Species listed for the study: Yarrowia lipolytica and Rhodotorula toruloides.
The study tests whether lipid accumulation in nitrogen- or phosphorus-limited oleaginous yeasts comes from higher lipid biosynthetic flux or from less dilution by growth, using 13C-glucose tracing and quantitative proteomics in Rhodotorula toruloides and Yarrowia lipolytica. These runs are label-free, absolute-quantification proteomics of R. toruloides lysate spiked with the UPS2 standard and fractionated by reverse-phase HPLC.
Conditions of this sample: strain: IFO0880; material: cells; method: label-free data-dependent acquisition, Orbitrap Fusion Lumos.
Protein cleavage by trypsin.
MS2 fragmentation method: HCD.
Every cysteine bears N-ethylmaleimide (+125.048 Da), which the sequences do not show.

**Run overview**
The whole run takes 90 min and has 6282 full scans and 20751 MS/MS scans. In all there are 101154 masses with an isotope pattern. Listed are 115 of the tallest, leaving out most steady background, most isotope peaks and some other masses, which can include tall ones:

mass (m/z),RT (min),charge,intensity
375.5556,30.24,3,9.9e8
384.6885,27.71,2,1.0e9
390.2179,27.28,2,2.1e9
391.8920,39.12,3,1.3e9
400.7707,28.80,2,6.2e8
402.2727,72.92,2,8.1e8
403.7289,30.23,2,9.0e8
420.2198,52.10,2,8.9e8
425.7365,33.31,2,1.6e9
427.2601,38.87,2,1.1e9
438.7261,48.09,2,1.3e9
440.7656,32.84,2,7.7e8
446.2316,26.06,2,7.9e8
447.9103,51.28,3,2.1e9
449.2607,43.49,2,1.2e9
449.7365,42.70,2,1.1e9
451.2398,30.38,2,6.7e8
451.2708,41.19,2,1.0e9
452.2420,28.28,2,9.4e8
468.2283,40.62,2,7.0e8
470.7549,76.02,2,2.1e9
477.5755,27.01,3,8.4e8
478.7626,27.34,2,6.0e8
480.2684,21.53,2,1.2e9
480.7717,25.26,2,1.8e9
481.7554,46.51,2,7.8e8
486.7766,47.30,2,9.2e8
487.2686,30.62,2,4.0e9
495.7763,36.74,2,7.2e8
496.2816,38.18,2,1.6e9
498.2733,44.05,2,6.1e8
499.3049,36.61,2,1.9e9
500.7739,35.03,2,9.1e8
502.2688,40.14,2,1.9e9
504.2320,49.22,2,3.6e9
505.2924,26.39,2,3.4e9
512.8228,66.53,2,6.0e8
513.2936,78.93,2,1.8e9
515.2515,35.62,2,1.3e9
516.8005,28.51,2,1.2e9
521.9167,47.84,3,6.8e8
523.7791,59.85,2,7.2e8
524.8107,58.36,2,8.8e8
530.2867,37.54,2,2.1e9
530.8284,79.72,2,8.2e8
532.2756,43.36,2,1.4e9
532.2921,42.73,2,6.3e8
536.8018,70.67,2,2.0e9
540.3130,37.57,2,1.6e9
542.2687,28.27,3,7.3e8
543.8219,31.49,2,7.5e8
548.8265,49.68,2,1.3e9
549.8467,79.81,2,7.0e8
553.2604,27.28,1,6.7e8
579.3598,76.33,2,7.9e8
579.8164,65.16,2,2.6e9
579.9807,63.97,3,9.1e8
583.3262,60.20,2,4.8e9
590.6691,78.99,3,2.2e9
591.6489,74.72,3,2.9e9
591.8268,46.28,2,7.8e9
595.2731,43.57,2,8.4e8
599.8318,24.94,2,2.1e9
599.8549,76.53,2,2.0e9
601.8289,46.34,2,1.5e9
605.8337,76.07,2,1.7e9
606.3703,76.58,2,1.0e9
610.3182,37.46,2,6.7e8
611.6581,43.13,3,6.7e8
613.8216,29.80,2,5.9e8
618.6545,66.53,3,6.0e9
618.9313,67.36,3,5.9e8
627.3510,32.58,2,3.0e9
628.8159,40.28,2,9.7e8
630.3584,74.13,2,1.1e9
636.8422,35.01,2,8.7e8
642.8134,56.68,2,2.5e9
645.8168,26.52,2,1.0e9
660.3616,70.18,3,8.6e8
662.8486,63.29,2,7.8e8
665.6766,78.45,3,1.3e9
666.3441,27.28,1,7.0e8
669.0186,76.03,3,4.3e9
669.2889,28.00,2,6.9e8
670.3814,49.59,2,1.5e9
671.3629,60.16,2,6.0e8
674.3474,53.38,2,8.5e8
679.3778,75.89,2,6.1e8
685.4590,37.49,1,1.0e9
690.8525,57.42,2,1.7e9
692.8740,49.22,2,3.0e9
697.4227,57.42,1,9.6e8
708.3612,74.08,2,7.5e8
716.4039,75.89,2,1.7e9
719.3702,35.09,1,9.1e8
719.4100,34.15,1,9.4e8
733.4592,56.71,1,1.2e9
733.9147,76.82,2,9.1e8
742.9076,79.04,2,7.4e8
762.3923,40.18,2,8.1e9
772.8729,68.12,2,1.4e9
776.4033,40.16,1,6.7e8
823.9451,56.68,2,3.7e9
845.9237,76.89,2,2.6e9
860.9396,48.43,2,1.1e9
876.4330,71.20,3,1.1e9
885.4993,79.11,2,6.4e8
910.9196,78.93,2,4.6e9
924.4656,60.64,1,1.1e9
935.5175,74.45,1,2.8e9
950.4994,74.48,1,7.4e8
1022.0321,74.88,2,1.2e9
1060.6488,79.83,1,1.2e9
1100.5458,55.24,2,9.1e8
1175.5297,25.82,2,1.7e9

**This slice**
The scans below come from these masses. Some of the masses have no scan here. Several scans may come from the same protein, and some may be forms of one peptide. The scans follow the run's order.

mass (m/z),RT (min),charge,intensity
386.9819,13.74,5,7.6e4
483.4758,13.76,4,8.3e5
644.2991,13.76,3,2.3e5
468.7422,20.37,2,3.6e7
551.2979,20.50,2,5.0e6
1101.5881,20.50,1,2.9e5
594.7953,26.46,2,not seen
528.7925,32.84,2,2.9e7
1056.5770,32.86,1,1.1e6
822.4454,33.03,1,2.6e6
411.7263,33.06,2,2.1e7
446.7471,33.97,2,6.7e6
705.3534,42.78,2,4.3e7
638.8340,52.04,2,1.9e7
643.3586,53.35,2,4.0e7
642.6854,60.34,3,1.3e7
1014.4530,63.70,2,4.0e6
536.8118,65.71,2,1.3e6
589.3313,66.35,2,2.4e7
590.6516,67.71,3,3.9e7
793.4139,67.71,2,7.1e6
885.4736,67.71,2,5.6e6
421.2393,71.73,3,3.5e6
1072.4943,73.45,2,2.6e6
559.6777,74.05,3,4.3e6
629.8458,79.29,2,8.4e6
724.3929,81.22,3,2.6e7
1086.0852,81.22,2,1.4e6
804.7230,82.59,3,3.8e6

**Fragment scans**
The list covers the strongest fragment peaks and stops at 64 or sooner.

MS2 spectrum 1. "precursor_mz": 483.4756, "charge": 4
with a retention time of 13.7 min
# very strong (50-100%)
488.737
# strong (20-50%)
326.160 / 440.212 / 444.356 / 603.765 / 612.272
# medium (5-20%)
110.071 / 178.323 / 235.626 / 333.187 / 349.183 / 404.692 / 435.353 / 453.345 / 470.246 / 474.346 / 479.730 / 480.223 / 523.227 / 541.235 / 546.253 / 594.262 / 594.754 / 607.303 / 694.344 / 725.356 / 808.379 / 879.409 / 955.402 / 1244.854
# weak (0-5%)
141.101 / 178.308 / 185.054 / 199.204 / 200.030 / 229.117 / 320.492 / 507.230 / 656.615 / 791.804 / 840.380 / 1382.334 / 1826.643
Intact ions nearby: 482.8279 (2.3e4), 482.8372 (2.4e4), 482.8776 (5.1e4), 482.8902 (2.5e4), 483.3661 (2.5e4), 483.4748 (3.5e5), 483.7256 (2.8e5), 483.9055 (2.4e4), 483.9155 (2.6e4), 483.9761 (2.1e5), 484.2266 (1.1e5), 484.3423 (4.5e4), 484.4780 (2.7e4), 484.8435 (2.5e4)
Peak assignments: 333.187: y3 | 470.246: y4 | 235.626: y4²⁺ | 607.303: y5 | 808.379: y7 | 404.692: y7²⁺ | 879.409: y8 | 440.212: y8²⁺ | 488.737: y9²⁺ | 326.160: y9³⁺ | 546.253: y10²⁺ | 603.765: y11²⁺ | 541.235: b6 | 612.272: b7 | 725.356: b8 | 840.380: b9 | 955.402: b10 | 479.730: y9-H2O²⁺ | 480.223: y9-NH3²⁺ | 594.754: y11-H2O²⁺ | 523.227: b6-H2O | 594.262: b7-H2O | 229.117: internal-LD | 507.230: internal-PANSH | 110.071: imm(H)
Plausible peptides:
#1 GATHSSALDDPANSHHSAR (prob. 99%)
Protein: Proteophosphoglycan ppg4 (AAT19DRAFT_13080, A0A2T0ADI1)

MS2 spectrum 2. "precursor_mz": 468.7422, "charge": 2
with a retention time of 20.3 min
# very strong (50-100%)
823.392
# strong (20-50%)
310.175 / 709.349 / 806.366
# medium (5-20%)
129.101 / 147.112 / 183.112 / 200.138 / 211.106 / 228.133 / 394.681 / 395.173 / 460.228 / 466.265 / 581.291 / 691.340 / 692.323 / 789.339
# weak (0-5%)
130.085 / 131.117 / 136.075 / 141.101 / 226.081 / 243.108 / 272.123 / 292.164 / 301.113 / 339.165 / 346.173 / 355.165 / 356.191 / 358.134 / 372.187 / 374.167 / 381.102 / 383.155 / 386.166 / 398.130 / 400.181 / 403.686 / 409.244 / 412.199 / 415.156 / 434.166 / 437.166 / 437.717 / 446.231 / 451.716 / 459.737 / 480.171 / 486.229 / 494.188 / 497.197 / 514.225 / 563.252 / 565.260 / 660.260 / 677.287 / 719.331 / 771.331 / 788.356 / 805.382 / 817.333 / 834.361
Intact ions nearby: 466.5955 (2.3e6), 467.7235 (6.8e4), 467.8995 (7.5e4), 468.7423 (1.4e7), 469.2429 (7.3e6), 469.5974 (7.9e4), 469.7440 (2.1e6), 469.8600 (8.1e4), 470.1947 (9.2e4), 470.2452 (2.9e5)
Peak assignments: -
Plausible peptides: unidentified

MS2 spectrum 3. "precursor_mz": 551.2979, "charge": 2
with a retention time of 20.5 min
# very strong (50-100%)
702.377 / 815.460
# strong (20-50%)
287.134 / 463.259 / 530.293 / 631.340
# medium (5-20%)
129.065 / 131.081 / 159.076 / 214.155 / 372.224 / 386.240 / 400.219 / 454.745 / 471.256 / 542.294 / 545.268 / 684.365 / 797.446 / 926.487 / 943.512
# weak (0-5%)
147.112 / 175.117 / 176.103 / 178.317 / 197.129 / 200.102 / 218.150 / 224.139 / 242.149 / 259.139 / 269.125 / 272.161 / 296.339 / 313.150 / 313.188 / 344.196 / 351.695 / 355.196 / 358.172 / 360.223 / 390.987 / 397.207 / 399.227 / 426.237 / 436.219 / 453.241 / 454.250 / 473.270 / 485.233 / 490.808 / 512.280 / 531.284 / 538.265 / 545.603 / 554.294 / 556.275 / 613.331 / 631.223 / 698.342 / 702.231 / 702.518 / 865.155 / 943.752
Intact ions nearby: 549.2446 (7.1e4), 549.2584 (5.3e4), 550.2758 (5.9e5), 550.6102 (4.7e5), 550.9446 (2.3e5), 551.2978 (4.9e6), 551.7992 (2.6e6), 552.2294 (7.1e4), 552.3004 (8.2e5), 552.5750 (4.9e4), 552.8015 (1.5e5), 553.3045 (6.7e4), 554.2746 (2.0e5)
Peak assignments: 147.112: y1 | 218.150: y2 | 386.240: y4 | 473.270: y5 | 530.293: y6 | 631.340: y7 | 702.377: y8 | 351.695: y8²⁺ | 815.460: y9 | 943.512: y10 | 159.076: b2 | 287.134: b3 | 400.219: b4 | 471.256: b5 | 272.161: y3-NH3 | 512.280: y6-H2O | 613.331: y7-H2O | 684.365: y8-H2O | 797.446: y9-H2O | 399.227: y9-H2O²⁺ | 926.487: y10-NH3 | 463.259: y10-H2O²⁺ | 269.125: b3-H2O | 453.241: b5-H2O | 554.294: b6-H2O | 698.342: b8-H2O | 131.081: a2 | 259.139: a3 | 372.224: a4 | 542.294: parent-H2O²⁺ | 200.102: internal-AQ | 214.155: internal-QI-CO | 242.149: internal-QI | 313.150: internal-GSPA | 313.188: internal-AQI
Plausible peptides:
#1 SAQIATGSPAAK (prob. 99%)
Protein: Proteophosphoglycan ppg4 (AAT19DRAFT_13080, A0A2T0ADI1)

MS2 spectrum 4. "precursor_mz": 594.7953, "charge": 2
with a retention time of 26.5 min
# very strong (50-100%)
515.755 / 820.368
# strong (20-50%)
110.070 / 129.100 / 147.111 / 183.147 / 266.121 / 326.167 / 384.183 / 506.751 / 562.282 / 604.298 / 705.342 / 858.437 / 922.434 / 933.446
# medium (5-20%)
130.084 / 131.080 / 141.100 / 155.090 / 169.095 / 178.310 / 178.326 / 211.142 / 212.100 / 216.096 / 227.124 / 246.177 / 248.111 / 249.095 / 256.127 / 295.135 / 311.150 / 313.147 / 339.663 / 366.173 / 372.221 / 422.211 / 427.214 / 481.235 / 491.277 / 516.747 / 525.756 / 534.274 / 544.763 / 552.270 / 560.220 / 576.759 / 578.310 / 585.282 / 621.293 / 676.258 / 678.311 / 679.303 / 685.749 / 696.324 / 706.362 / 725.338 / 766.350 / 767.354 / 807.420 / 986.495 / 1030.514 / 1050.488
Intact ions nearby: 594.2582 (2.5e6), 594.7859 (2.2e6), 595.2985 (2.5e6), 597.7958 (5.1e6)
Peak assignments: 604.298: y6 | 705.342: y7 | 820.368: y8 | 933.446: y9 | 1030.514: y10 | 515.755: y10²⁺ | 256.127: b3 | 585.282: b6 | 506.751: y10-H2O²⁺ | 131.080: a2 | 326.167: internal-PLD | 427.214: internal-PLDT
Plausible peptides:
#1 SAPLDTPSSASR (prob. 85%)
Protein: Proteophosphoglycan ppg4 (AAT19DRAFT_13080, A0A2T0ADI1)

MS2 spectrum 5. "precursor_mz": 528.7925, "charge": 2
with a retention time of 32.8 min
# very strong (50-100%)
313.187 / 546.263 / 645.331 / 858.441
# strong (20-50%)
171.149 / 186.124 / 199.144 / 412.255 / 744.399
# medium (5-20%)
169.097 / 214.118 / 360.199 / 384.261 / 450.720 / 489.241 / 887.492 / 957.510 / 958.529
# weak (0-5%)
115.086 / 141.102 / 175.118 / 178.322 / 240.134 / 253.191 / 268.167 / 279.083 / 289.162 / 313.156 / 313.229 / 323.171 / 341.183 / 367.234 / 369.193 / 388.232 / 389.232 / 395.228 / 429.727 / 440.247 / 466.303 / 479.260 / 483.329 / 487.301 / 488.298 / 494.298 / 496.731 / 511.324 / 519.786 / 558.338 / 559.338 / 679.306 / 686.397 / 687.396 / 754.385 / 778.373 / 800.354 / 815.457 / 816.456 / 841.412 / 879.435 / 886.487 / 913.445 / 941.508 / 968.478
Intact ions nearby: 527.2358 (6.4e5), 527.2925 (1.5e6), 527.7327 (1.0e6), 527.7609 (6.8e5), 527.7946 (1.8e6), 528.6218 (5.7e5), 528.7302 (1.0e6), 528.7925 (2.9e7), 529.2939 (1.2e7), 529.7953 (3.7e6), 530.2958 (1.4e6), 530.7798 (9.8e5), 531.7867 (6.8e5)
Peak assignments: 175.118: y1 | 289.162: y3 | 360.199: y4 | 489.241: y5 | 546.263: y6 | 645.331: y7 | 323.171: y7²⁺ | 744.399: y8 | 858.441: y9 | 429.727: y9²⁺ | 957.510: y10 | 479.260: y10²⁺ | 199.144: b2 | 313.187: b3 | 412.255: b4 | 511.324: b5 | 841.412: y9-NH3 | 395.228: b4-NH3 | 494.298: b5-NH3 | 171.149: a2 | 384.261: a4 | 483.329: a5 | 519.786: parent-H2O²⁺ | 186.124: internal-VN-CO | 214.118: internal-VN
Plausible peptides:
#1 VVNVVGEAGGR (prob. 99%)
Protein: glutamate-5-semialdehyde dehydrogenase (Rt10032_c06g3001, A0A511KHQ6)

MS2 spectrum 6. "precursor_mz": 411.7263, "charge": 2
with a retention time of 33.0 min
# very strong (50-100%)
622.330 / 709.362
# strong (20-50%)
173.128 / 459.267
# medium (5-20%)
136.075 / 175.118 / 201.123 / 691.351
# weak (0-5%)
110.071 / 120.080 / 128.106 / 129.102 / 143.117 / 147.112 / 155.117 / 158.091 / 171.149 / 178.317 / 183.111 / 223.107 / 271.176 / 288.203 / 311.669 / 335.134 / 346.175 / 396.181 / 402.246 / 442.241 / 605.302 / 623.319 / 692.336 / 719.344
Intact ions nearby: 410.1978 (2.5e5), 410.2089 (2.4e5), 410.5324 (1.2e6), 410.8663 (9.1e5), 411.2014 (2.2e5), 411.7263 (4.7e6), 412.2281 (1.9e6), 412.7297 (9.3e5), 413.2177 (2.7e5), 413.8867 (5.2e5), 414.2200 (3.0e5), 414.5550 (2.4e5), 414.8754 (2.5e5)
Peak assignments: 175.118: y1 | 288.203: y2 | 402.246: y3 | 459.267: y4 | 622.330: y5 | 311.669: y5²⁺ | 709.362: y6 | 201.123: b2 | 158.091: y1-NH3 | 271.176: y2-NH3 | 442.241: y4-NH3 | 605.302: y5-NH3 | 691.351: y6-H2O | 692.336: y6-NH3 | 183.111: b2-H2O | 346.175: b3-H2O | 173.128: a2 | 335.134: internal-YGN | 136.075: imm(Y)
Plausible peptides:
#1 ISYGNLR (prob. 99%)
Protein: Replication factor C subunit 5 (AAT19DRAFT_13995, A0A2T0AAD0)

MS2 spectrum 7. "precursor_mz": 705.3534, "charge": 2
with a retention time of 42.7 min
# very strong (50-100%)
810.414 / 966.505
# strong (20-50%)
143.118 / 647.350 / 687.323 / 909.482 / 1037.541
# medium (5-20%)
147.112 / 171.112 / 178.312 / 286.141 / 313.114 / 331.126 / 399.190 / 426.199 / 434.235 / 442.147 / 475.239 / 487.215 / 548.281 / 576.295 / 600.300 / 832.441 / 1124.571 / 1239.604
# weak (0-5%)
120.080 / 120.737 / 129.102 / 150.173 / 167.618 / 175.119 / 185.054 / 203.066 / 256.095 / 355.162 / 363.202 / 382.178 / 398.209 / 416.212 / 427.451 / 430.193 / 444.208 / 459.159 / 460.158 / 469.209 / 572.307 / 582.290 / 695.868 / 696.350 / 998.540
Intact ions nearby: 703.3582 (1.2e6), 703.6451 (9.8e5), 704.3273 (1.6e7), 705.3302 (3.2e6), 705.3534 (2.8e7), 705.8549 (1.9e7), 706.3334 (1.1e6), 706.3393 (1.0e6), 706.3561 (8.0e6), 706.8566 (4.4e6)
Peak assignments: 175.119: y1 | 363.202: y3 | 434.235: y4 | 548.281: y5 | 647.350: y6 | 810.414: y7 | 909.482: y8 | 966.505: y9 | 1037.541: y10 | 1124.571: y11 | 1239.604: y12 | 171.112: b2 | 286.141: b3 | 444.208: b5 | 600.300: b7 | 475.239: y9-NH3²⁺ | 355.162: b4-H2O | 426.199: b5-H2O | 582.290: b7-H2O | 143.118: a2 | 416.212: a5 | 572.307: a7 | 696.350: parent-H2O²⁺ | 185.054: internal-DS-H2O | 203.066: internal-DS | 331.126: internal-DSAG
Plausible peptides:
#1 GIDSAGVYVNASTR (prob. 99%)
Protein: glutamate-5-semialdehyde dehydrogenase (Rt10032_c06g3001, A0A511KHQ6)

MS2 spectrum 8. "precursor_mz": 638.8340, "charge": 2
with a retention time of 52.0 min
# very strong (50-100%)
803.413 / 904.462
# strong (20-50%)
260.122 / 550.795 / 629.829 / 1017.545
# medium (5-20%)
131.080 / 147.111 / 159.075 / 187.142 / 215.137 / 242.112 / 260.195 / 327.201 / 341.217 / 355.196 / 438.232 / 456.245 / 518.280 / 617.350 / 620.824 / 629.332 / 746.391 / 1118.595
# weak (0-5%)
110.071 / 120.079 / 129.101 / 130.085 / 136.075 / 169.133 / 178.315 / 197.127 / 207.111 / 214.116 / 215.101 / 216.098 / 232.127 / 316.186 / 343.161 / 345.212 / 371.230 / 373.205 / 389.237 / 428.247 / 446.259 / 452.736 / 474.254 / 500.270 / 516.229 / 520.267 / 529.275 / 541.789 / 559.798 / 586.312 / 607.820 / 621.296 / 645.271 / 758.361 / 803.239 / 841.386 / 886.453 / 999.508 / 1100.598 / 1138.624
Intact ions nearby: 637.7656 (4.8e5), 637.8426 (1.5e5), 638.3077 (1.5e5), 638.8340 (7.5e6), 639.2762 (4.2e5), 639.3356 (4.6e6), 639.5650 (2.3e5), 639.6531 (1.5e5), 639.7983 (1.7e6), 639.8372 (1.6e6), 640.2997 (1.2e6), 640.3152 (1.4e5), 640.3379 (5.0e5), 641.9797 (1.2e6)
Peak assignments: 147.111: y1 | 260.195: y2 | 389.237: y3 | 518.280: y4 | 617.350: y5 | 746.391: y6 | 803.413: y7 | 904.462: y8 | 452.736: y8²⁺ | 1017.545: y9 | 1118.595: y10 | 559.798: y10²⁺ | 159.075: b2 | 260.122: b3 | 373.205: b4 | 474.254: b5 | 129.101: y1-H2O | 130.085: y1-NH3 | 371.230: y3-H2O | 500.270: y4-H2O | 886.453: y8-H2O | 1100.598: y10-H2O | 550.795: y10-H2O²⁺ | 586.312: y11-H2O²⁺ | 242.112: b3-H2O | 355.196: b4-H2O | 456.245: b5-H2O | 131.080: a2 | 232.127: a3 | 345.212: a4 | 446.259: a5 | 629.829: parent-H2O²⁺ | 187.142: internal-TL-CO | 197.127: internal-TL-H2O | 215.137: internal-TL | 316.186: internal-TLT
Plausible peptides:
#1 SATLTGEVEELK (prob. 99%)
Protein: glutamate-5-semialdehyde dehydrogenase (Rt10032_c06g3001, A0A511KHQ6)

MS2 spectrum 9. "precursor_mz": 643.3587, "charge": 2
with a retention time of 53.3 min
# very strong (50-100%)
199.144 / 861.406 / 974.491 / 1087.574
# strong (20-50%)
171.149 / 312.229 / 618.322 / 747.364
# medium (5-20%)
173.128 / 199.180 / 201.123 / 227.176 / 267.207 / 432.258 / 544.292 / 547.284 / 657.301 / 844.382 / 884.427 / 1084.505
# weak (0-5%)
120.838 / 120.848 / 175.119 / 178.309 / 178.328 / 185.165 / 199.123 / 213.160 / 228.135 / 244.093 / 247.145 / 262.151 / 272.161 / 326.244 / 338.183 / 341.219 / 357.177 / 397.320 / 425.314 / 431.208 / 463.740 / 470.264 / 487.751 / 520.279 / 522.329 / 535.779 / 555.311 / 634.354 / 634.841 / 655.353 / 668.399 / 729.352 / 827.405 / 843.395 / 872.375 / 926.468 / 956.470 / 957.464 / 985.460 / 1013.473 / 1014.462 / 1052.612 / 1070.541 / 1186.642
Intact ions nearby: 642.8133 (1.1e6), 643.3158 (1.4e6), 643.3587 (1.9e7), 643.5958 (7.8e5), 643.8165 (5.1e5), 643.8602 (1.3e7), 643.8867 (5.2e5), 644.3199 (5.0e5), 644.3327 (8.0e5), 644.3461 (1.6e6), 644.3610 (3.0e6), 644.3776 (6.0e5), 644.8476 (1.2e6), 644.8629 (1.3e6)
Peak assignments: 175.119: y1 | 262.151: y2 | 432.258: y4 | 547.284: y5 | 618.322: y6 | 747.364: y7 | 861.406: y8 | 431.208: y8²⁺ | 974.491: y9 | 487.751: y9²⁺ | 1087.574: y10 | 544.292: y10²⁺ | 1186.642: y11 | 199.144: b2 | 312.229: b3 | 425.314: b4 | 668.399: b6 | 729.352: y7-H2O | 843.395: y8-H2O | 844.382: y8-NH3 | 957.464: y9-NH3 | 1070.541: y10-NH3 | 535.779: y10-NH3²⁺ | 522.329: b5-NH3 | 171.149: a2 | 397.320: a4 | 634.354: parent-H2O²⁺ | 634.841: parent-NH3²⁺ | 173.128: internal-LS-CO | 185.165: internal-VI-CO | 199.180: internal-II-CO | 201.123: internal-LS | 213.160: internal-VI | 227.176: internal-II | 228.135: internal-IN | 244.093: internal-NE | 326.244: internal-VII | 341.219: internal-IIN | 357.177: internal-INE | 470.264: internal-IINE
Plausible peptides:
#1 VVIINEADGLSR (prob. 99%)
Protein: Replication factor C subunit 5 (AAT19DRAFT_13995, A0A2T0AAD0)

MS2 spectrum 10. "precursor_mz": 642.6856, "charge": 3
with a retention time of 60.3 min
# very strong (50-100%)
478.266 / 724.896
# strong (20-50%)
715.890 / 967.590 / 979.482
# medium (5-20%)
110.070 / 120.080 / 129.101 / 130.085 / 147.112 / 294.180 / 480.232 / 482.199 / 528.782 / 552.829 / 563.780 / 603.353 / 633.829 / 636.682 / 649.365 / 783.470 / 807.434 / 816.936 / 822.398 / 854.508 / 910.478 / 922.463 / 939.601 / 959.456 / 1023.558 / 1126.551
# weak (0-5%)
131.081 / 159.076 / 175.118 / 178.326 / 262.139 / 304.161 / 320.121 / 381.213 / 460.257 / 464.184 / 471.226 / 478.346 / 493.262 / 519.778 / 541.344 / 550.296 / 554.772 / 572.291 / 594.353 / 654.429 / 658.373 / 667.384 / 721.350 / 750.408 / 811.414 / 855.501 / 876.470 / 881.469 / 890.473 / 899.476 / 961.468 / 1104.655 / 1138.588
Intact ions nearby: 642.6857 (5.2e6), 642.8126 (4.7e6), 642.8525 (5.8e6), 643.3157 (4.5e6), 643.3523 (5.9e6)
Peak assignments: 147.112: y1 | 294.180: y2 | 381.213: y3 | 478.266: y4 | 721.350: y6 | 822.398: y7 | 959.456: y8 | 480.232: y8²⁺ | 572.291: y10²⁺ | 541.344: b5 | 654.429: b6 | 783.470: b7 | 854.508: b8 | 967.590: b9 | 1104.655: b10 | 552.829: b10²⁺ | 603.353: b11²⁺ | 667.384: b12²⁺ | 724.896: b13²⁺ | 816.936: b15²⁺ | 890.473: b16²⁺ | 129.101: y1-H2O | 130.085: y1-NH3 | 460.257: y4-H2O | 471.226: y8-H2O²⁺ | 1126.551: y10-NH3 | 563.780: y10-NH3²⁺ | 876.470: y16-H2O²⁺ | 594.353: b11-H2O²⁺ | 658.373: b12-H2O²⁺ | 715.890: b13-H2O²⁺ | 881.469: b16-H2O²⁺ | 939.601: a9 | 636.682: parent-H2O³⁺ | 482.199: internal-HTQD | 110.070: imm(H) | 120.080: imm(F)
Plausible peptides:
#1 RAILSLEALHTQDPSFK (prob. 99%)
Protein: Replication factor C subunit 5 (AAT19DRAFT_13995, A0A2T0AAD0)
Another precursor seems to contribute: SAFGDGTVFVER, 2+, precursor 642.81. Ions: 159.076: b2 | 175.118: y1 | 304.161: y2 | 550.296: y4 | 649.365: y5 | 807.434: y7 | 922.463: y8 | 979.482: y9

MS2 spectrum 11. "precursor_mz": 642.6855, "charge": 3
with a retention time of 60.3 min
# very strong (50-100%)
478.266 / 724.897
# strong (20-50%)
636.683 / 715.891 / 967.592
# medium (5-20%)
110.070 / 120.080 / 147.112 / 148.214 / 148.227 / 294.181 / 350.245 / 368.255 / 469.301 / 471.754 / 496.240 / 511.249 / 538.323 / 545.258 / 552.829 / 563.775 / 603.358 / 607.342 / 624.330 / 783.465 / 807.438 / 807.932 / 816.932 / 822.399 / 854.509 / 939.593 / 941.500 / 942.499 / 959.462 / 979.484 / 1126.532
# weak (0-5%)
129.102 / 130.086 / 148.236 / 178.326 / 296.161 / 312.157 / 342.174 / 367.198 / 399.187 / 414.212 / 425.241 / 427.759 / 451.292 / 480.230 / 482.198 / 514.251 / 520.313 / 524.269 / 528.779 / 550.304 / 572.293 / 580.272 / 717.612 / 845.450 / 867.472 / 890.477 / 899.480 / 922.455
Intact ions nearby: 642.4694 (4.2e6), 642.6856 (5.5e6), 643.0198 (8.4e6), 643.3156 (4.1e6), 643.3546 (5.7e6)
The same precursor as scan 10 and at about the same time. The peaks in common include that scan's b16²⁺, y1, y2, y4, y7, y8, y8²⁺ and y10²⁺.
Peak assignments: 147.112: y1 | 294.181: y2 | 478.266: y4 | 822.399: y7 | 959.462: y8 | 480.230: y8²⁺ | 572.293: y10²⁺ | 783.465: b7 | 854.509: b8 | 427.759: b8²⁺ | 967.592: b9 | 552.829: b10²⁺ | 603.358: b11²⁺ | 724.897: b13²⁺ | 816.932: b15²⁺ | 890.477: b16²⁺ | 129.102: y1-H2O | 130.086: y1-NH3 | 563.775: y10-NH3²⁺ | 715.891: b13-H2O²⁺ | 807.932: b15-H2O²⁺ | 939.593: a9 | 636.683: parent-H2O³⁺ | 482.198: internal-HTQD | 110.070: imm(H) | 120.080: imm(F)
Plausible peptides:
#1 RAILSLEALHTQDPSFK (prob. 99%)
Protein: Replication factor C subunit 5 (AAT19DRAFT_13995, A0A2T0AAD0)

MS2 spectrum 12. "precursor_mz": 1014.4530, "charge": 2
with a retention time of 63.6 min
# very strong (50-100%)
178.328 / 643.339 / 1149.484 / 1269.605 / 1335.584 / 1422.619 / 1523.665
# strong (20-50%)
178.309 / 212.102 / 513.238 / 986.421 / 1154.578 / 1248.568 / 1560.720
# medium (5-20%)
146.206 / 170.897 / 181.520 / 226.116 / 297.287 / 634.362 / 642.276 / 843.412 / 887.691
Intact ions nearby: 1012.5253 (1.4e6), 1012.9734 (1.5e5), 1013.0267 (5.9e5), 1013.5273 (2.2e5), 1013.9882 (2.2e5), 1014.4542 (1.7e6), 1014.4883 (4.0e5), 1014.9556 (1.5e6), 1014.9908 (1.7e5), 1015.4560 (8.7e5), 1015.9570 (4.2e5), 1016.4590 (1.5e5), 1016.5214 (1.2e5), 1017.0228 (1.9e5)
Peak assignments: 643.339: y5 | 986.421: y7 | 1149.484: y8 | 1335.584: y10 | 1422.619: y11 | 1523.665: y12 | 212.102: b3-H2O
Plausible peptides:
#1 ATGFQTSSVYCDPELER (prob. 90%)
Protein: Zinc finger, C2H2-type transcription factor (Rt10032_c13g5017, A0A511KKV2)

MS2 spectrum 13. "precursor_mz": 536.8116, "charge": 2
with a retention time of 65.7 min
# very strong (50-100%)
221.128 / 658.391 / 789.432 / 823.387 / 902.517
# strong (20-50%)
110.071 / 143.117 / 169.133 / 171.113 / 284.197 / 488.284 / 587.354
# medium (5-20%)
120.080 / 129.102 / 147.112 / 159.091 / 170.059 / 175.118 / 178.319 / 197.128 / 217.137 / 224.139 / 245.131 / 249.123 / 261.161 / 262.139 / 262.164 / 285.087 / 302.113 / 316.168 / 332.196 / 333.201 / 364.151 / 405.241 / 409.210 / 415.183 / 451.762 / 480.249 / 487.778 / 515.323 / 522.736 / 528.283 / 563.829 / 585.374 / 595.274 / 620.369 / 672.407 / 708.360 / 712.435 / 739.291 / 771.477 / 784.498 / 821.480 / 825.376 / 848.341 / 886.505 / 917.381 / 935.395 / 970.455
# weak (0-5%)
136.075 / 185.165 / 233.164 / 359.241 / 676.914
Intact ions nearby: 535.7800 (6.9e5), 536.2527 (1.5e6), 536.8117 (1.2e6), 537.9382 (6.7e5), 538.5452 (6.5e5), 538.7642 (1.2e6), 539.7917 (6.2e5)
Peak assignments: 175.118: y1 | 359.241: y3 | 488.284: y4 | 587.354: y5 | 658.391: y6 | 789.432: y7 | 902.517: y8 | 451.762: y8²⁺ | 171.113: b2 | 284.197: b3 | 143.117: a2 | 316.168: internal-LMA
Plausible peptides:
#1 AVLMAVEALR (prob. 99%)
Protein: amidase (FGENESH: predicted gene_2.227, A0A0K3C979)
Another precursor seems to contribute: TFDLDAFDK, 2+, precursor 536.25. Ions: 147.112: y1 | 249.123: b2 | 262.139: y2 | 364.151: b3 | 409.210: y3 | 480.249: y4 | 595.274: y5 | 708.360: y6 | 823.387: y7 | 970.455: y8

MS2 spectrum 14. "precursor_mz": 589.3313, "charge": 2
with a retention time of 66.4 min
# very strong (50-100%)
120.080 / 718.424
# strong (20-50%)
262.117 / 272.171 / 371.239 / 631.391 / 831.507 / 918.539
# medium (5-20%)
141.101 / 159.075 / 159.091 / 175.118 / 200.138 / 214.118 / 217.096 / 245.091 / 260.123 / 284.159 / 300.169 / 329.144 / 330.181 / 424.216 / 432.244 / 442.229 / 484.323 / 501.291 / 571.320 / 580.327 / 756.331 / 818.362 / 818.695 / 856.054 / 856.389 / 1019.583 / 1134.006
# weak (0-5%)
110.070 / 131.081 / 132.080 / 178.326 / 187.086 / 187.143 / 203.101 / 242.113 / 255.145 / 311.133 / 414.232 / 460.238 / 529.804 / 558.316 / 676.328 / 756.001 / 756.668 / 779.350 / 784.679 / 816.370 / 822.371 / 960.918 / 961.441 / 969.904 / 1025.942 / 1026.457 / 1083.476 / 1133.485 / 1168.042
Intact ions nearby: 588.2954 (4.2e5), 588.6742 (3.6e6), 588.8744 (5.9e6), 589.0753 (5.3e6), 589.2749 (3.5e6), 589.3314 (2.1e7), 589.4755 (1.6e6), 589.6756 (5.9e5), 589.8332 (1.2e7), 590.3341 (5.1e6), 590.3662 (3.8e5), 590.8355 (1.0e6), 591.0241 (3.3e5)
Peak assignments: 175.118: y1 | 272.171: y2 | 371.239: y3 | 484.323: y4 | 631.391: y5 | 718.424: y6 | 831.507: y7 | 918.539: y8 | 1019.583: y9 | 159.075: b2 | 260.123: b3 | 460.238: b5 | 255.145: y2-NH3 | 501.291: y9-H2O²⁺ | 529.804: y10-H2O²⁺ | 242.113: b3-H2O | 329.144: b4-H2O | 442.229: b5-H2O | 676.328: b7-H2O | 131.081: a2 | 432.244: a5 | 580.327: parent-H2O²⁺ | 120.080: imm(F)
Plausible peptides:
#1 TGTSLSFIVPR (prob. 99%)
Protein: glutamate-5-semialdehyde dehydrogenase (Rt10032_c06g3001, A0A511KHQ6)

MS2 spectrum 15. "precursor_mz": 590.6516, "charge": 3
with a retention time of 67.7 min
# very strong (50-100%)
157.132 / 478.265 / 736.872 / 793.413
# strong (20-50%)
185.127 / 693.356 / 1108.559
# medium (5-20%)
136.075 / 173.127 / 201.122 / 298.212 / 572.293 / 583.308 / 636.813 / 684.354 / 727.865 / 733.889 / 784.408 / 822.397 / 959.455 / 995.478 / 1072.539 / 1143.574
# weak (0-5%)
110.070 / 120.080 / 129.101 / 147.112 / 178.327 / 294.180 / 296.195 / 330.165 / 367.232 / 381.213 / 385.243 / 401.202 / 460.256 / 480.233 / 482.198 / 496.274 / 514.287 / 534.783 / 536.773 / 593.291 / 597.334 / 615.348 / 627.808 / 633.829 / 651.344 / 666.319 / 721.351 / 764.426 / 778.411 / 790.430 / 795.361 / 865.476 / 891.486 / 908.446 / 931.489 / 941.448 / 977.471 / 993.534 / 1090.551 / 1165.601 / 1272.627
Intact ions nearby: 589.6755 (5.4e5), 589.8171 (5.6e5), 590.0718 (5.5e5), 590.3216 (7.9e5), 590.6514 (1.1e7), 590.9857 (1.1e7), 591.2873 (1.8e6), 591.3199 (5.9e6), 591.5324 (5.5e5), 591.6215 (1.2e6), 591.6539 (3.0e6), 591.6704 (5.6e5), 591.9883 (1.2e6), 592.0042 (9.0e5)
Relative to scan 11, the neutral mass is about 156.10 Da lighter. The peaks in common include scan 11's y1, y2, y4, y7, y8, y8²⁺ and y10²⁺.
Peak assignments: 147.112: y1 | 294.180: y2 | 381.213: y3 | 478.265: y4 | 593.291: y5 | 721.351: y6 | 822.397: y7 | 959.455: y8 | 480.233: y8²⁺ | 1072.539: y9 | 536.773: y9²⁺ | 1143.574: y10 | 572.293: y10²⁺ | 1272.627: y11 | 636.813: y11²⁺ | 693.356: y12²⁺ | 736.872: y13²⁺ | 793.413: y14²⁺ | 185.127: b2 | 298.212: b3 | 385.243: b4 | 129.101: y1-H2O | 460.256: y4-H2O | 941.448: y8-H2O | 627.808: y11-H2O²⁺ | 684.354: y12-H2O²⁺ | 727.865: y13-H2O²⁺ | 784.408: y14-H2O²⁺ | 367.232: b4-H2O | 157.132: a2 | 173.127: internal-LS-CO | 201.122: internal-LS | 330.165: internal-SLE | 401.202: internal-SLEA | 482.198: internal-HTQD | 110.070: imm(H) | 120.080: imm(F)
Plausible peptides:
#1 AILSLEALHTQDPSFK (prob. 99%)
Protein: Replication factor C subunit 5 (AAT19DRAFT_13995, A0A2T0AAD0)

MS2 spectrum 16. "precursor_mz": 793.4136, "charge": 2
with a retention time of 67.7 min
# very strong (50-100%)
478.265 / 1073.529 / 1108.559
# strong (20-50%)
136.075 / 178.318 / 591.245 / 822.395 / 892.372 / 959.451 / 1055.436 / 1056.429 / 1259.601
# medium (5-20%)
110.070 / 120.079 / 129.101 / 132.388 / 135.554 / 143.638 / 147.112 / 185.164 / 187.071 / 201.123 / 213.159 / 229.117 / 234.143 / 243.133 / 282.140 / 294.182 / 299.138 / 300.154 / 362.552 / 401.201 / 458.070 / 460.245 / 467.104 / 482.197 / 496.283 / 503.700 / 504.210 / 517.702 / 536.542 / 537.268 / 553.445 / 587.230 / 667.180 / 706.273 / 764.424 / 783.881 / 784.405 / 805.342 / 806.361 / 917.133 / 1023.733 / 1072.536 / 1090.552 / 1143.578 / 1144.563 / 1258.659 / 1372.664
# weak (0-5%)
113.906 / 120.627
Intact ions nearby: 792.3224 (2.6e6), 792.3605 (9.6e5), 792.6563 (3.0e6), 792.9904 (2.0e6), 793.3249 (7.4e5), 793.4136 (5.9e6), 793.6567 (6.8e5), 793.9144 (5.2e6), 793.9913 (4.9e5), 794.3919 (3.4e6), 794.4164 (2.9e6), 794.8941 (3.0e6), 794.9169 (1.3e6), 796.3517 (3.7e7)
Relative to scan 15, the neutral mass is about 184.12 Da lighter. The two peak together, so the shorter may have broken off the longer in the ion source. Shared peaks include that scan's y1, y2, y4, y7, y8, y9 and y10. Shifted by that mass: scan 15's b4 to 201.123 (b2 here).
Peak assignments: 147.112: y1 | 294.182: y2 | 478.265: y4 | 822.395: y7 | 959.451: y8 | 1072.536: y9 | 1143.578: y10 | 201.123: b2 | 764.424: b7 | 1108.559: b10 | 129.101: y1-H2O | 1090.552: b10-H2O | 784.405: parent-H2O²⁺ | 401.201: internal-SLEA | 482.197: internal-HTQD | 110.070: imm(H) | 120.079: imm(F)
Plausible peptides:
#1 LSLEALHTQDPSFK (prob. 99%)
Protein: Replication factor C subunit 5 (AAT19DRAFT_13995, A0A2T0AAD0)

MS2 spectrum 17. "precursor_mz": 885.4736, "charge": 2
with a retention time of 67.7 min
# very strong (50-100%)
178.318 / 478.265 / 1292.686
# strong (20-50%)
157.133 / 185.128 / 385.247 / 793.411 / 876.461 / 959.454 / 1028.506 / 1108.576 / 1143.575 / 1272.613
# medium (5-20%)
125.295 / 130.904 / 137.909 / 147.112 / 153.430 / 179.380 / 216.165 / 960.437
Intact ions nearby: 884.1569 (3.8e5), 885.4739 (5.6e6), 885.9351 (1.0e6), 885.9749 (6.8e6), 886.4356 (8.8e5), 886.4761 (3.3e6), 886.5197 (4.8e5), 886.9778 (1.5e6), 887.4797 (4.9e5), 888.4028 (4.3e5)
Same neutral mass as scan 15, in a different charge state and at about the same time. Recurring here: that scan's b2, b4, y1, y4, y8, y10, y11 and y14²⁺.
Peak assignments: 147.112: y1 | 478.265: y4 | 959.454: y8 | 1143.575: y10 | 1272.613: y11 | 793.411: y14²⁺ | 185.128: b2 | 385.247: b4 | 1292.686: b12 | 157.133: a2 | 876.461: parent-H2O²⁺
Plausible peptides:
#1 AILSLEALHTQDPSFK (prob. 90%)
Protein: Replication factor C subunit 5 (AAT19DRAFT_13995, A0A2T0AAD0)

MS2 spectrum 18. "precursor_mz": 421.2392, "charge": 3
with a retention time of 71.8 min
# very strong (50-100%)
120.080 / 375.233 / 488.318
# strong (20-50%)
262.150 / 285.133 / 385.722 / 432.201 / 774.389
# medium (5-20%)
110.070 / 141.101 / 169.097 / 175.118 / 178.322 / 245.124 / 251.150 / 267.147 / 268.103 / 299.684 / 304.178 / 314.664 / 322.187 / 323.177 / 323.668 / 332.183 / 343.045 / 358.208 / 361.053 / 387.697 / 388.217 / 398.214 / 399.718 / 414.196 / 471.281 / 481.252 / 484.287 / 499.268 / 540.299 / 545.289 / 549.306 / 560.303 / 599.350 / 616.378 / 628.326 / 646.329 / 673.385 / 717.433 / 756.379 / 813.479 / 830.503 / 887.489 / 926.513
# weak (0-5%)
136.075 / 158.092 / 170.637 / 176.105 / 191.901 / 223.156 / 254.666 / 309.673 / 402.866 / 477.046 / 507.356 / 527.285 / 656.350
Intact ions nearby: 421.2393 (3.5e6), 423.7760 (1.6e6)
Peak assignments: 175.118: y1 | 262.150: y2 | 375.233: y3 | 488.318: y4 | 616.378: y5 | 717.433: y6 | 830.503: y7 | 484.287: y8²⁺ | 432.201: b3 | 545.289: b4 | 646.329: b5 | 323.668: b5²⁺ | 774.389: b6 | 387.697: b6²⁺ | 887.489: b7 | 158.092: y1-NH3 | 245.124: y2-NH3 | 358.208: y3-NH3 | 599.350: y5-NH3 | 299.684: y5-H2O²⁺ | 813.479: y7-NH3 | 549.306: y9-NH3²⁺ | 414.196: b3-H2O | 527.285: b4-H2O | 628.326: b5-H2O | 314.664: b5-H2O²⁺ | 756.379: b6-H2O | 267.147: a2 | 223.156: internal-HL-CO | 251.150: internal-HL | 285.133: internal-FH | 398.214: internal-FHL | 110.070: imm(H) | 120.080: imm(F)
Plausible peptides:
#1 FFHLTQLLSR (prob. 99%)
Protein: Uncharacterized protein (Rt10032_c13g5011, A0A511KN98)

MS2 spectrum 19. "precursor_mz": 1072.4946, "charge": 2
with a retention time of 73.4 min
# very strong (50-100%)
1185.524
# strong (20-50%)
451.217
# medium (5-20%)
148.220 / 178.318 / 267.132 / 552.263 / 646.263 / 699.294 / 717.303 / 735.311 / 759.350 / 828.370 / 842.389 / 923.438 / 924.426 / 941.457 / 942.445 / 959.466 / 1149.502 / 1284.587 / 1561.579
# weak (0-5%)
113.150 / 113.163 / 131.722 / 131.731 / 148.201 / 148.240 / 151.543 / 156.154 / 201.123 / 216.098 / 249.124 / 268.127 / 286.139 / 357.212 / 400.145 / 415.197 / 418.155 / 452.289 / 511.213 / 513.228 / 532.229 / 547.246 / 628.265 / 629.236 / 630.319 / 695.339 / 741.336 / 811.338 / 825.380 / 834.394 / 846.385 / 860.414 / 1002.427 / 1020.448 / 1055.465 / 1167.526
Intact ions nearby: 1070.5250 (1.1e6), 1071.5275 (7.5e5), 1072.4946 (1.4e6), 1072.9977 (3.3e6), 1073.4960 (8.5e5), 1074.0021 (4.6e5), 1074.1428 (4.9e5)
Peak assignments: 267.132: y2 | 451.217: y4 | 552.263: y5 | 1185.524: y12 | 1284.587: y13 | 216.098: b2 | 418.155: b4 | 646.263: b6 | 759.350: b7 | 860.414: b8 | 959.466: b9 | 249.124: y2-H2O | 1167.526: y12-H2O | 400.145: b4-H2O | 513.228: b5-H2O | 628.265: b6-H2O | 629.236: b6-NH3 | 741.336: b7-H2O | 842.389: b8-H2O | 941.457: b9-H2O | 942.445: b9-NH3 | 201.123: internal-SL | 268.127: internal-STP-H2O | 286.139: internal-STP
Plausible peptides:
#1 NTDSLDITVPSSSSTSTPSTF (prob. 90%)
Protein: BY PROTMAP: gi|472586206|gb|EMS23734.1| MOSC domain containing protein [Rhodosporidium toruloides NP11] gi|647397708|emb|CDR40944.1| RHTO0S05e09406g1_1 [Rhodosporidium toruloides] (FGENESH: predicted gene_12.249, A0A0K3CMM1)

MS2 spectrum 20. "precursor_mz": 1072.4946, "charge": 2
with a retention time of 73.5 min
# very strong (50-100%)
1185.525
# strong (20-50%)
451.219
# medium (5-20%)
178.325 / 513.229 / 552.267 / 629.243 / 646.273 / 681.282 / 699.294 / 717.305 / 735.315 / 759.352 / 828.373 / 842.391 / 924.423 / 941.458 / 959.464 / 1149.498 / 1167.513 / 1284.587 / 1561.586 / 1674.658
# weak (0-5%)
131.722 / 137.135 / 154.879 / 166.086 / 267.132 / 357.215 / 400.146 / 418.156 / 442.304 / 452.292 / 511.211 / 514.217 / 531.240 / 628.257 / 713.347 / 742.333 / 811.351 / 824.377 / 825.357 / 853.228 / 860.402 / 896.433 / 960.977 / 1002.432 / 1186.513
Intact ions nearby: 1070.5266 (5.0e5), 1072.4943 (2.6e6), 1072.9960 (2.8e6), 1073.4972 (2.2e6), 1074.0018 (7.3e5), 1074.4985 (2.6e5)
The same precursor as scan 19 and at about the same time. Shared peaks include scan 19's b7, b8, b9, y2, y4, y5, y12 and y13.
Peak assignments: 166.086: y1 | 267.132: y2 | 451.219: y4 | 552.267: y5 | 1185.525: y12 | 1284.587: y13 | 418.156: b4 | 531.240: b5 | 646.273: b6 | 759.352: b7 | 860.402: b8 | 959.464: b9 | 1167.513: y12-H2O | 400.146: b4-H2O | 513.229: b5-H2O | 514.217: b5-NH3 | 628.257: b6-H2O | 629.243: b6-NH3 | 742.333: b7-NH3 | 842.391: b8-H2O | 941.458: b9-H2O
Plausible peptides:
#1 NTDSLDITVPSSSSTSTPSTF (prob. 99%)
Protein: BY PROTMAP: gi|472586206|gb|EMS23734.1| MOSC domain containing protein [Rhodosporidium toruloides NP11] gi|647397708|emb|CDR40944.1| RHTO0S05e09406g1_1 [Rhodosporidium toruloides] (FGENESH: predicted gene_12.249, A0A0K3CMM1)

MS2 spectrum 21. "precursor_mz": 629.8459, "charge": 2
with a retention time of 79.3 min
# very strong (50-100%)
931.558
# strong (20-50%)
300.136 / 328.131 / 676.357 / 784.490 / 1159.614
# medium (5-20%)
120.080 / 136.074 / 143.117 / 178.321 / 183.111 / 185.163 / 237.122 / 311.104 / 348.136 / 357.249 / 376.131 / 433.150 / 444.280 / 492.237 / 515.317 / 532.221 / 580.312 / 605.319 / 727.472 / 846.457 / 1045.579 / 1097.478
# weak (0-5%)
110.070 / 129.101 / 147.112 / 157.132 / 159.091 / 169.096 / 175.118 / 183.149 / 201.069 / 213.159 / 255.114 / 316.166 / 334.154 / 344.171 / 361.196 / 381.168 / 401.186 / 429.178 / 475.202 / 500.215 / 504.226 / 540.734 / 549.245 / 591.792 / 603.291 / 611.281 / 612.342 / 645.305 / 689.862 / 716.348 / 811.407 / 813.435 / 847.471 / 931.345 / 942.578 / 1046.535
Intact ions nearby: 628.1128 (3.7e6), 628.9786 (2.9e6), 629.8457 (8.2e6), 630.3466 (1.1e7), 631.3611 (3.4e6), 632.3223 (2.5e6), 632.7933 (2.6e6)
Peak assignments: 147.112: y1 | 357.249: y3 | 444.280: y4 | 515.317: y5 | 727.472: y7 | 784.490: y8 | 931.558: y9 | 1159.614: y10 | 580.312: y10²⁺ | 328.131: b2 | 475.202: b3 | 532.221: b4 | 129.101: y1-H2O | 300.136: a2 | 504.226: a4 | 185.163: internal-VL-CO | 213.159: internal-VL | 348.136: internal-CF-CO | 376.131: internal-CF | 433.150: internal-CFG | 120.080: imm(F)
Plausible peptides:
#1 VCFGVLASPLK (prob. 99%)
Protein: BY PROTMAP: gi|472586206|gb|EMS23734.1| MOSC domain containing protein [Rhodosporidium toruloides NP11] gi|647397708|emb|CDR40944.1| RHTO0S05e09406g1_1 [Rhodosporidium toruloides] (FGENESH: predicted gene_12.249, A0A0K3CMM1)

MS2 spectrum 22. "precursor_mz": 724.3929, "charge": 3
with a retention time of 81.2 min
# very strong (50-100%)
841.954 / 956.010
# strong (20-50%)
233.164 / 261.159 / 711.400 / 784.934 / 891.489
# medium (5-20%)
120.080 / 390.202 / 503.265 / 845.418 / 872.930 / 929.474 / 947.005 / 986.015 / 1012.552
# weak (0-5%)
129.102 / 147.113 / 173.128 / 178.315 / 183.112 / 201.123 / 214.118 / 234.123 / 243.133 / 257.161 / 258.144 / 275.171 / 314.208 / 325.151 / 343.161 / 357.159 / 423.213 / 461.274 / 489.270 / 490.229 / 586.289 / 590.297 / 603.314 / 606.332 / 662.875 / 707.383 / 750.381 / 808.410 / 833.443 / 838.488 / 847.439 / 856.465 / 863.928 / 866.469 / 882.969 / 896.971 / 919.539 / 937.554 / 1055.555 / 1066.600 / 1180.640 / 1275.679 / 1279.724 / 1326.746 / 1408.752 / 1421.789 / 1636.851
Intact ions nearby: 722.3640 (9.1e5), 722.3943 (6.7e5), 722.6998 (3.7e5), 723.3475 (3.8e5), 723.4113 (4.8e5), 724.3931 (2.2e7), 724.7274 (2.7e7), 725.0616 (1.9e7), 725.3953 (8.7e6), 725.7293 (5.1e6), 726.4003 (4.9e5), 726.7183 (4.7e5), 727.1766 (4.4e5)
Peak assignments: 147.113: y1 | 275.171: y2 | 503.265: y4 | 590.297: y5 | 845.418: y8 | 423.213: y8²⁺ | 1055.555: y10 | 606.332: y11²⁺ | 662.875: y12²⁺ | 1421.789: y13 | 711.400: y13²⁺ | 784.934: y14²⁺ | 841.954: y15²⁺ | 891.489: y16²⁺ | 956.010: y17²⁺ | 1012.552: y18²⁺ | 261.159: b2 | 390.202: b3 | 489.270: b4 | 603.314: b5 | 750.381: b6 | 847.439: b7 | 1326.746: b11 | 129.102: y1-H2O | 257.161: y2-H2O | 258.144: y2-NH3 | 833.443: y15-NH3²⁺ | 882.969: y16-NH3²⁺ | 947.005: y17-H2O²⁺ | 586.289: b5-NH3 | 233.164: a2 | 461.274: a4 | 214.118: internal-VN | 243.133: internal-LE | 325.151: internal-EVN-H2O | 343.161: internal-EVN | 357.159: internal-PMQ | 490.229: internal-EVNF | 120.080: imm(F)
Plausible peptides:
#1 FLEVNFPLRPLPSASPMQK (prob. 99%)
Protein: glutamate-5-semialdehyde dehydrogenase (Rt10032_c06g3001, A0A511KHQ6)

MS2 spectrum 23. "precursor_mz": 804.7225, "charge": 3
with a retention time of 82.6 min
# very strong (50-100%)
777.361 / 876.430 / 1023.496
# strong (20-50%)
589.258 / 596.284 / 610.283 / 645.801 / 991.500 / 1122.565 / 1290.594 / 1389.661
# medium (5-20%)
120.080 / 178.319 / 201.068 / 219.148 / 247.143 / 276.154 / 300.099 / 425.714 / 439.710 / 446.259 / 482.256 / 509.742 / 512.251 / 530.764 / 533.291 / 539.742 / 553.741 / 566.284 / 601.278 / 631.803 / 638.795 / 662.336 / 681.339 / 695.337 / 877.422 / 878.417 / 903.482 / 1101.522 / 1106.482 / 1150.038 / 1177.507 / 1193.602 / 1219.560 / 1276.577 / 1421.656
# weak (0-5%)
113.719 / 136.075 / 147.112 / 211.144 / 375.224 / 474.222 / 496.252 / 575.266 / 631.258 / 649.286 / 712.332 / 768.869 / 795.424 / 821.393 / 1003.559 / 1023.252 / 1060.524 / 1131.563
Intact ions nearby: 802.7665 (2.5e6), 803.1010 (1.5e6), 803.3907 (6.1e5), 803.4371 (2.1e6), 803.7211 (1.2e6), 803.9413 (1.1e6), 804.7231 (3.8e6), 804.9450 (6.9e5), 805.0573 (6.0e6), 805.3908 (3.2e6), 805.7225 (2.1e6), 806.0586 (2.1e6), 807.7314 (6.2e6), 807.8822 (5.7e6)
Peak assignments: 147.112: y1 | 276.154: y2 | 375.224: y3 | 446.259: y4 | 533.291: y5 | 662.336: y6 | 777.361: y7 | 876.430: y8 | 1023.496: y9 | 512.251: y9²⁺ | 1122.565: y10 | 1193.602: y11 | 1421.656: y12 | 1150.038: y21²⁺ | 211.144: b2 | 821.393: b8 | 878.417: b9 | 439.710: b9²⁺ | 991.500: b10 | 496.252: b10²⁺ | 1219.560: b11 | 610.283: b11²⁺ | 1290.594: b12 | 645.801: b12²⁺ | 1389.661: b13 | 695.337: b13²⁺ | 768.869: b14²⁺ | 601.278: b11-H2O²⁺ | 219.148: internal-VF-CO | 247.143: internal-VF | 300.099: internal-CA | 120.080: imm(F)
Plausible peptides:
#1 IPVMGHADGLCAVFVDESAVEK (prob. 99%)
Protein: glutamate-5-semialdehyde dehydrogenase (Rt10032_c06g3001, A0A511KHQ6)

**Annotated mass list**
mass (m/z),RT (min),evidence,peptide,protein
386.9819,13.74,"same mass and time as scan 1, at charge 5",GATHSSALDDPANSHHSAR,Proteophosphoglycan ppg4 (A0A2T0ADI1)
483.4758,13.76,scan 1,GATHSSALDDPANSHHSAR,Proteophosphoglycan ppg4 (A0A2T0ADI1)
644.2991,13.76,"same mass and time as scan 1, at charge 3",GATHSSALDDPANSHHSAR,Proteophosphoglycan ppg4 (A0A2T0ADI1)
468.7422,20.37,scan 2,unassigned,-
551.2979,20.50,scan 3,SAQIATGSPAAK,Proteophosphoglycan ppg4 (A0A2T0ADI1)
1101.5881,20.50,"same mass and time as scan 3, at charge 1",SAQIATGSPAAK,Proteophosphoglycan ppg4 (A0A2T0ADI1)
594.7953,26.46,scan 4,SAPLDTPSSASR,Proteophosphoglycan ppg4 (A0A2T0ADI1)
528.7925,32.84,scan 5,VVNVVGEAGGR,glutamate-5-semialdehyde dehydrogenase (A0A511KHQ6)
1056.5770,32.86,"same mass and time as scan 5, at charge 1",VVNVVGEAGGR,glutamate-5-semialdehyde dehydrogenase (A0A511KHQ6)
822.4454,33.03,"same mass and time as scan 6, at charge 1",ISYGNLR,Replication factor C subunit 5 (A0A2T0AAD0)
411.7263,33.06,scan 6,ISYGNLR,Replication factor C subunit 5 (A0A2T0AAD0)
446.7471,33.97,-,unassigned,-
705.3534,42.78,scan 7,GIDSAGVYVNASTR,glutamate-5-semialdehyde dehydrogenase (A0A511KHQ6)
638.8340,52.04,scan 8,SATLTGEVEELK,glutamate-5-semialdehyde dehydrogenase (A0A511KHQ6)
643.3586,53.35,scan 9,VVIINEADGLSR,Replication factor C subunit 5 (A0A2T0AAD0)
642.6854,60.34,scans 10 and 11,RAILSLEALHTQDPSFK,Replication factor C subunit 5 (A0A2T0AAD0)
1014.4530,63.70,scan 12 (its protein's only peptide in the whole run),ATGFQTSSVYCDPELER,"Zinc finger, C2H2-type transcription factor (A0A511KKV2) (rests on one peptide)"
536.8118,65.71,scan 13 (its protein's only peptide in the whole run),AVLMAVEALR,amidase (A0A0K3C979) (rests on one peptide)
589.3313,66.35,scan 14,TGTSLSFIVPR,glutamate-5-semialdehyde dehydrogenase (A0A511KHQ6)
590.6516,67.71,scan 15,AILSLEALHTQDPSFK,Replication factor C subunit 5 (A0A2T0AAD0)
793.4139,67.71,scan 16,LSLEALHTQDPSFK,Replication factor C subunit 5 (A0A2T0AAD0)
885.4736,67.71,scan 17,AILSLEALHTQDPSFK,Replication factor C subunit 5 (A0A2T0AAD0)
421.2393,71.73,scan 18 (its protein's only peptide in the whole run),FFHLTQLLSR,Uncharacterized protein (A0A511KN98) (rests on one peptide)
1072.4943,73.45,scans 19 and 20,NTDSLDITVPSSSSTSTPSTF,BY PROTMAP: gi|472586206|gb|EMS23734.1| MOSC domain containing protein [Rhodosporidium toruloides NP11] gi|647397708|emb|CDR40944.1| RHTO0S05e09406g1_1 [Rhodosporidium toruloides] (A0A0K3CMM1)
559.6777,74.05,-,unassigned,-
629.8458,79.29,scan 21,VCFGVLASPLK,BY PROTMAP: gi|472586206|gb|EMS23734.1| MOSC domain containing protein [Rhodosporidium toruloides NP11] gi|647397708|emb|CDR40944.1| RHTO0S05e09406g1_1 [Rhodosporidium toruloides] (A0A0K3CMM1)
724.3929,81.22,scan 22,FLEVNFPLRPLPSASPMQK,glutamate-5-semialdehyde dehydrogenase (A0A511KHQ6)
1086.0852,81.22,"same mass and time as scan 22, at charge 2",FLEVNFPLRPLPSASPMQK,glutamate-5-semialdehyde dehydrogenase (A0A511KHQ6)
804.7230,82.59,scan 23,IPVMGHADGLCAVFVDESAVEK,glutamate-5-semialdehyde dehydrogenase (A0A511KHQ6)

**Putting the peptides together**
- Scans 1, 3 and 4: 3 peptides of Proteophosphoglycan ppg4 (AAT19DRAFT_13080, A0A2T0ADI1). These scans cover residues 42-60, 360-371 and 869-880 of its 952 residues.
- Scans 5, 7, 8, 14, 22 and 23: 6 peptides of glutamate-5-semialdehyde dehydrogenase (Rt10032_c06g3001, A0A511KHQ6). These scans cover residues 73-91, 394-404, 492-503, 720-730, 1113-1134 and 1263-1276 of its 1348 residues.
- Scans 6, 9, 10, 11, 15, 16 and 17: 5 peptides of Replication factor C subunit 5 (AAT19DRAFT_13995, A0A2T0AAD0). These scans cover residues 130-141 and 217-240 of its 368 residues.
- Scans 19, 20 and 21: 2 peptides of BY PROTMAP: gi|472586206|gb|EMS23734.1| MOSC domain containing protein [Rhodosporidium toruloides NP11] gi|647397708|emb|CDR40944.1| RHTO0S05e09406g1_1 [Rhodosporidium toruloides] (FGENESH: predicted gene_12.249, A0A0K3CMM1). These scans cover residues 79-99 and 306-316 of its 350 residues.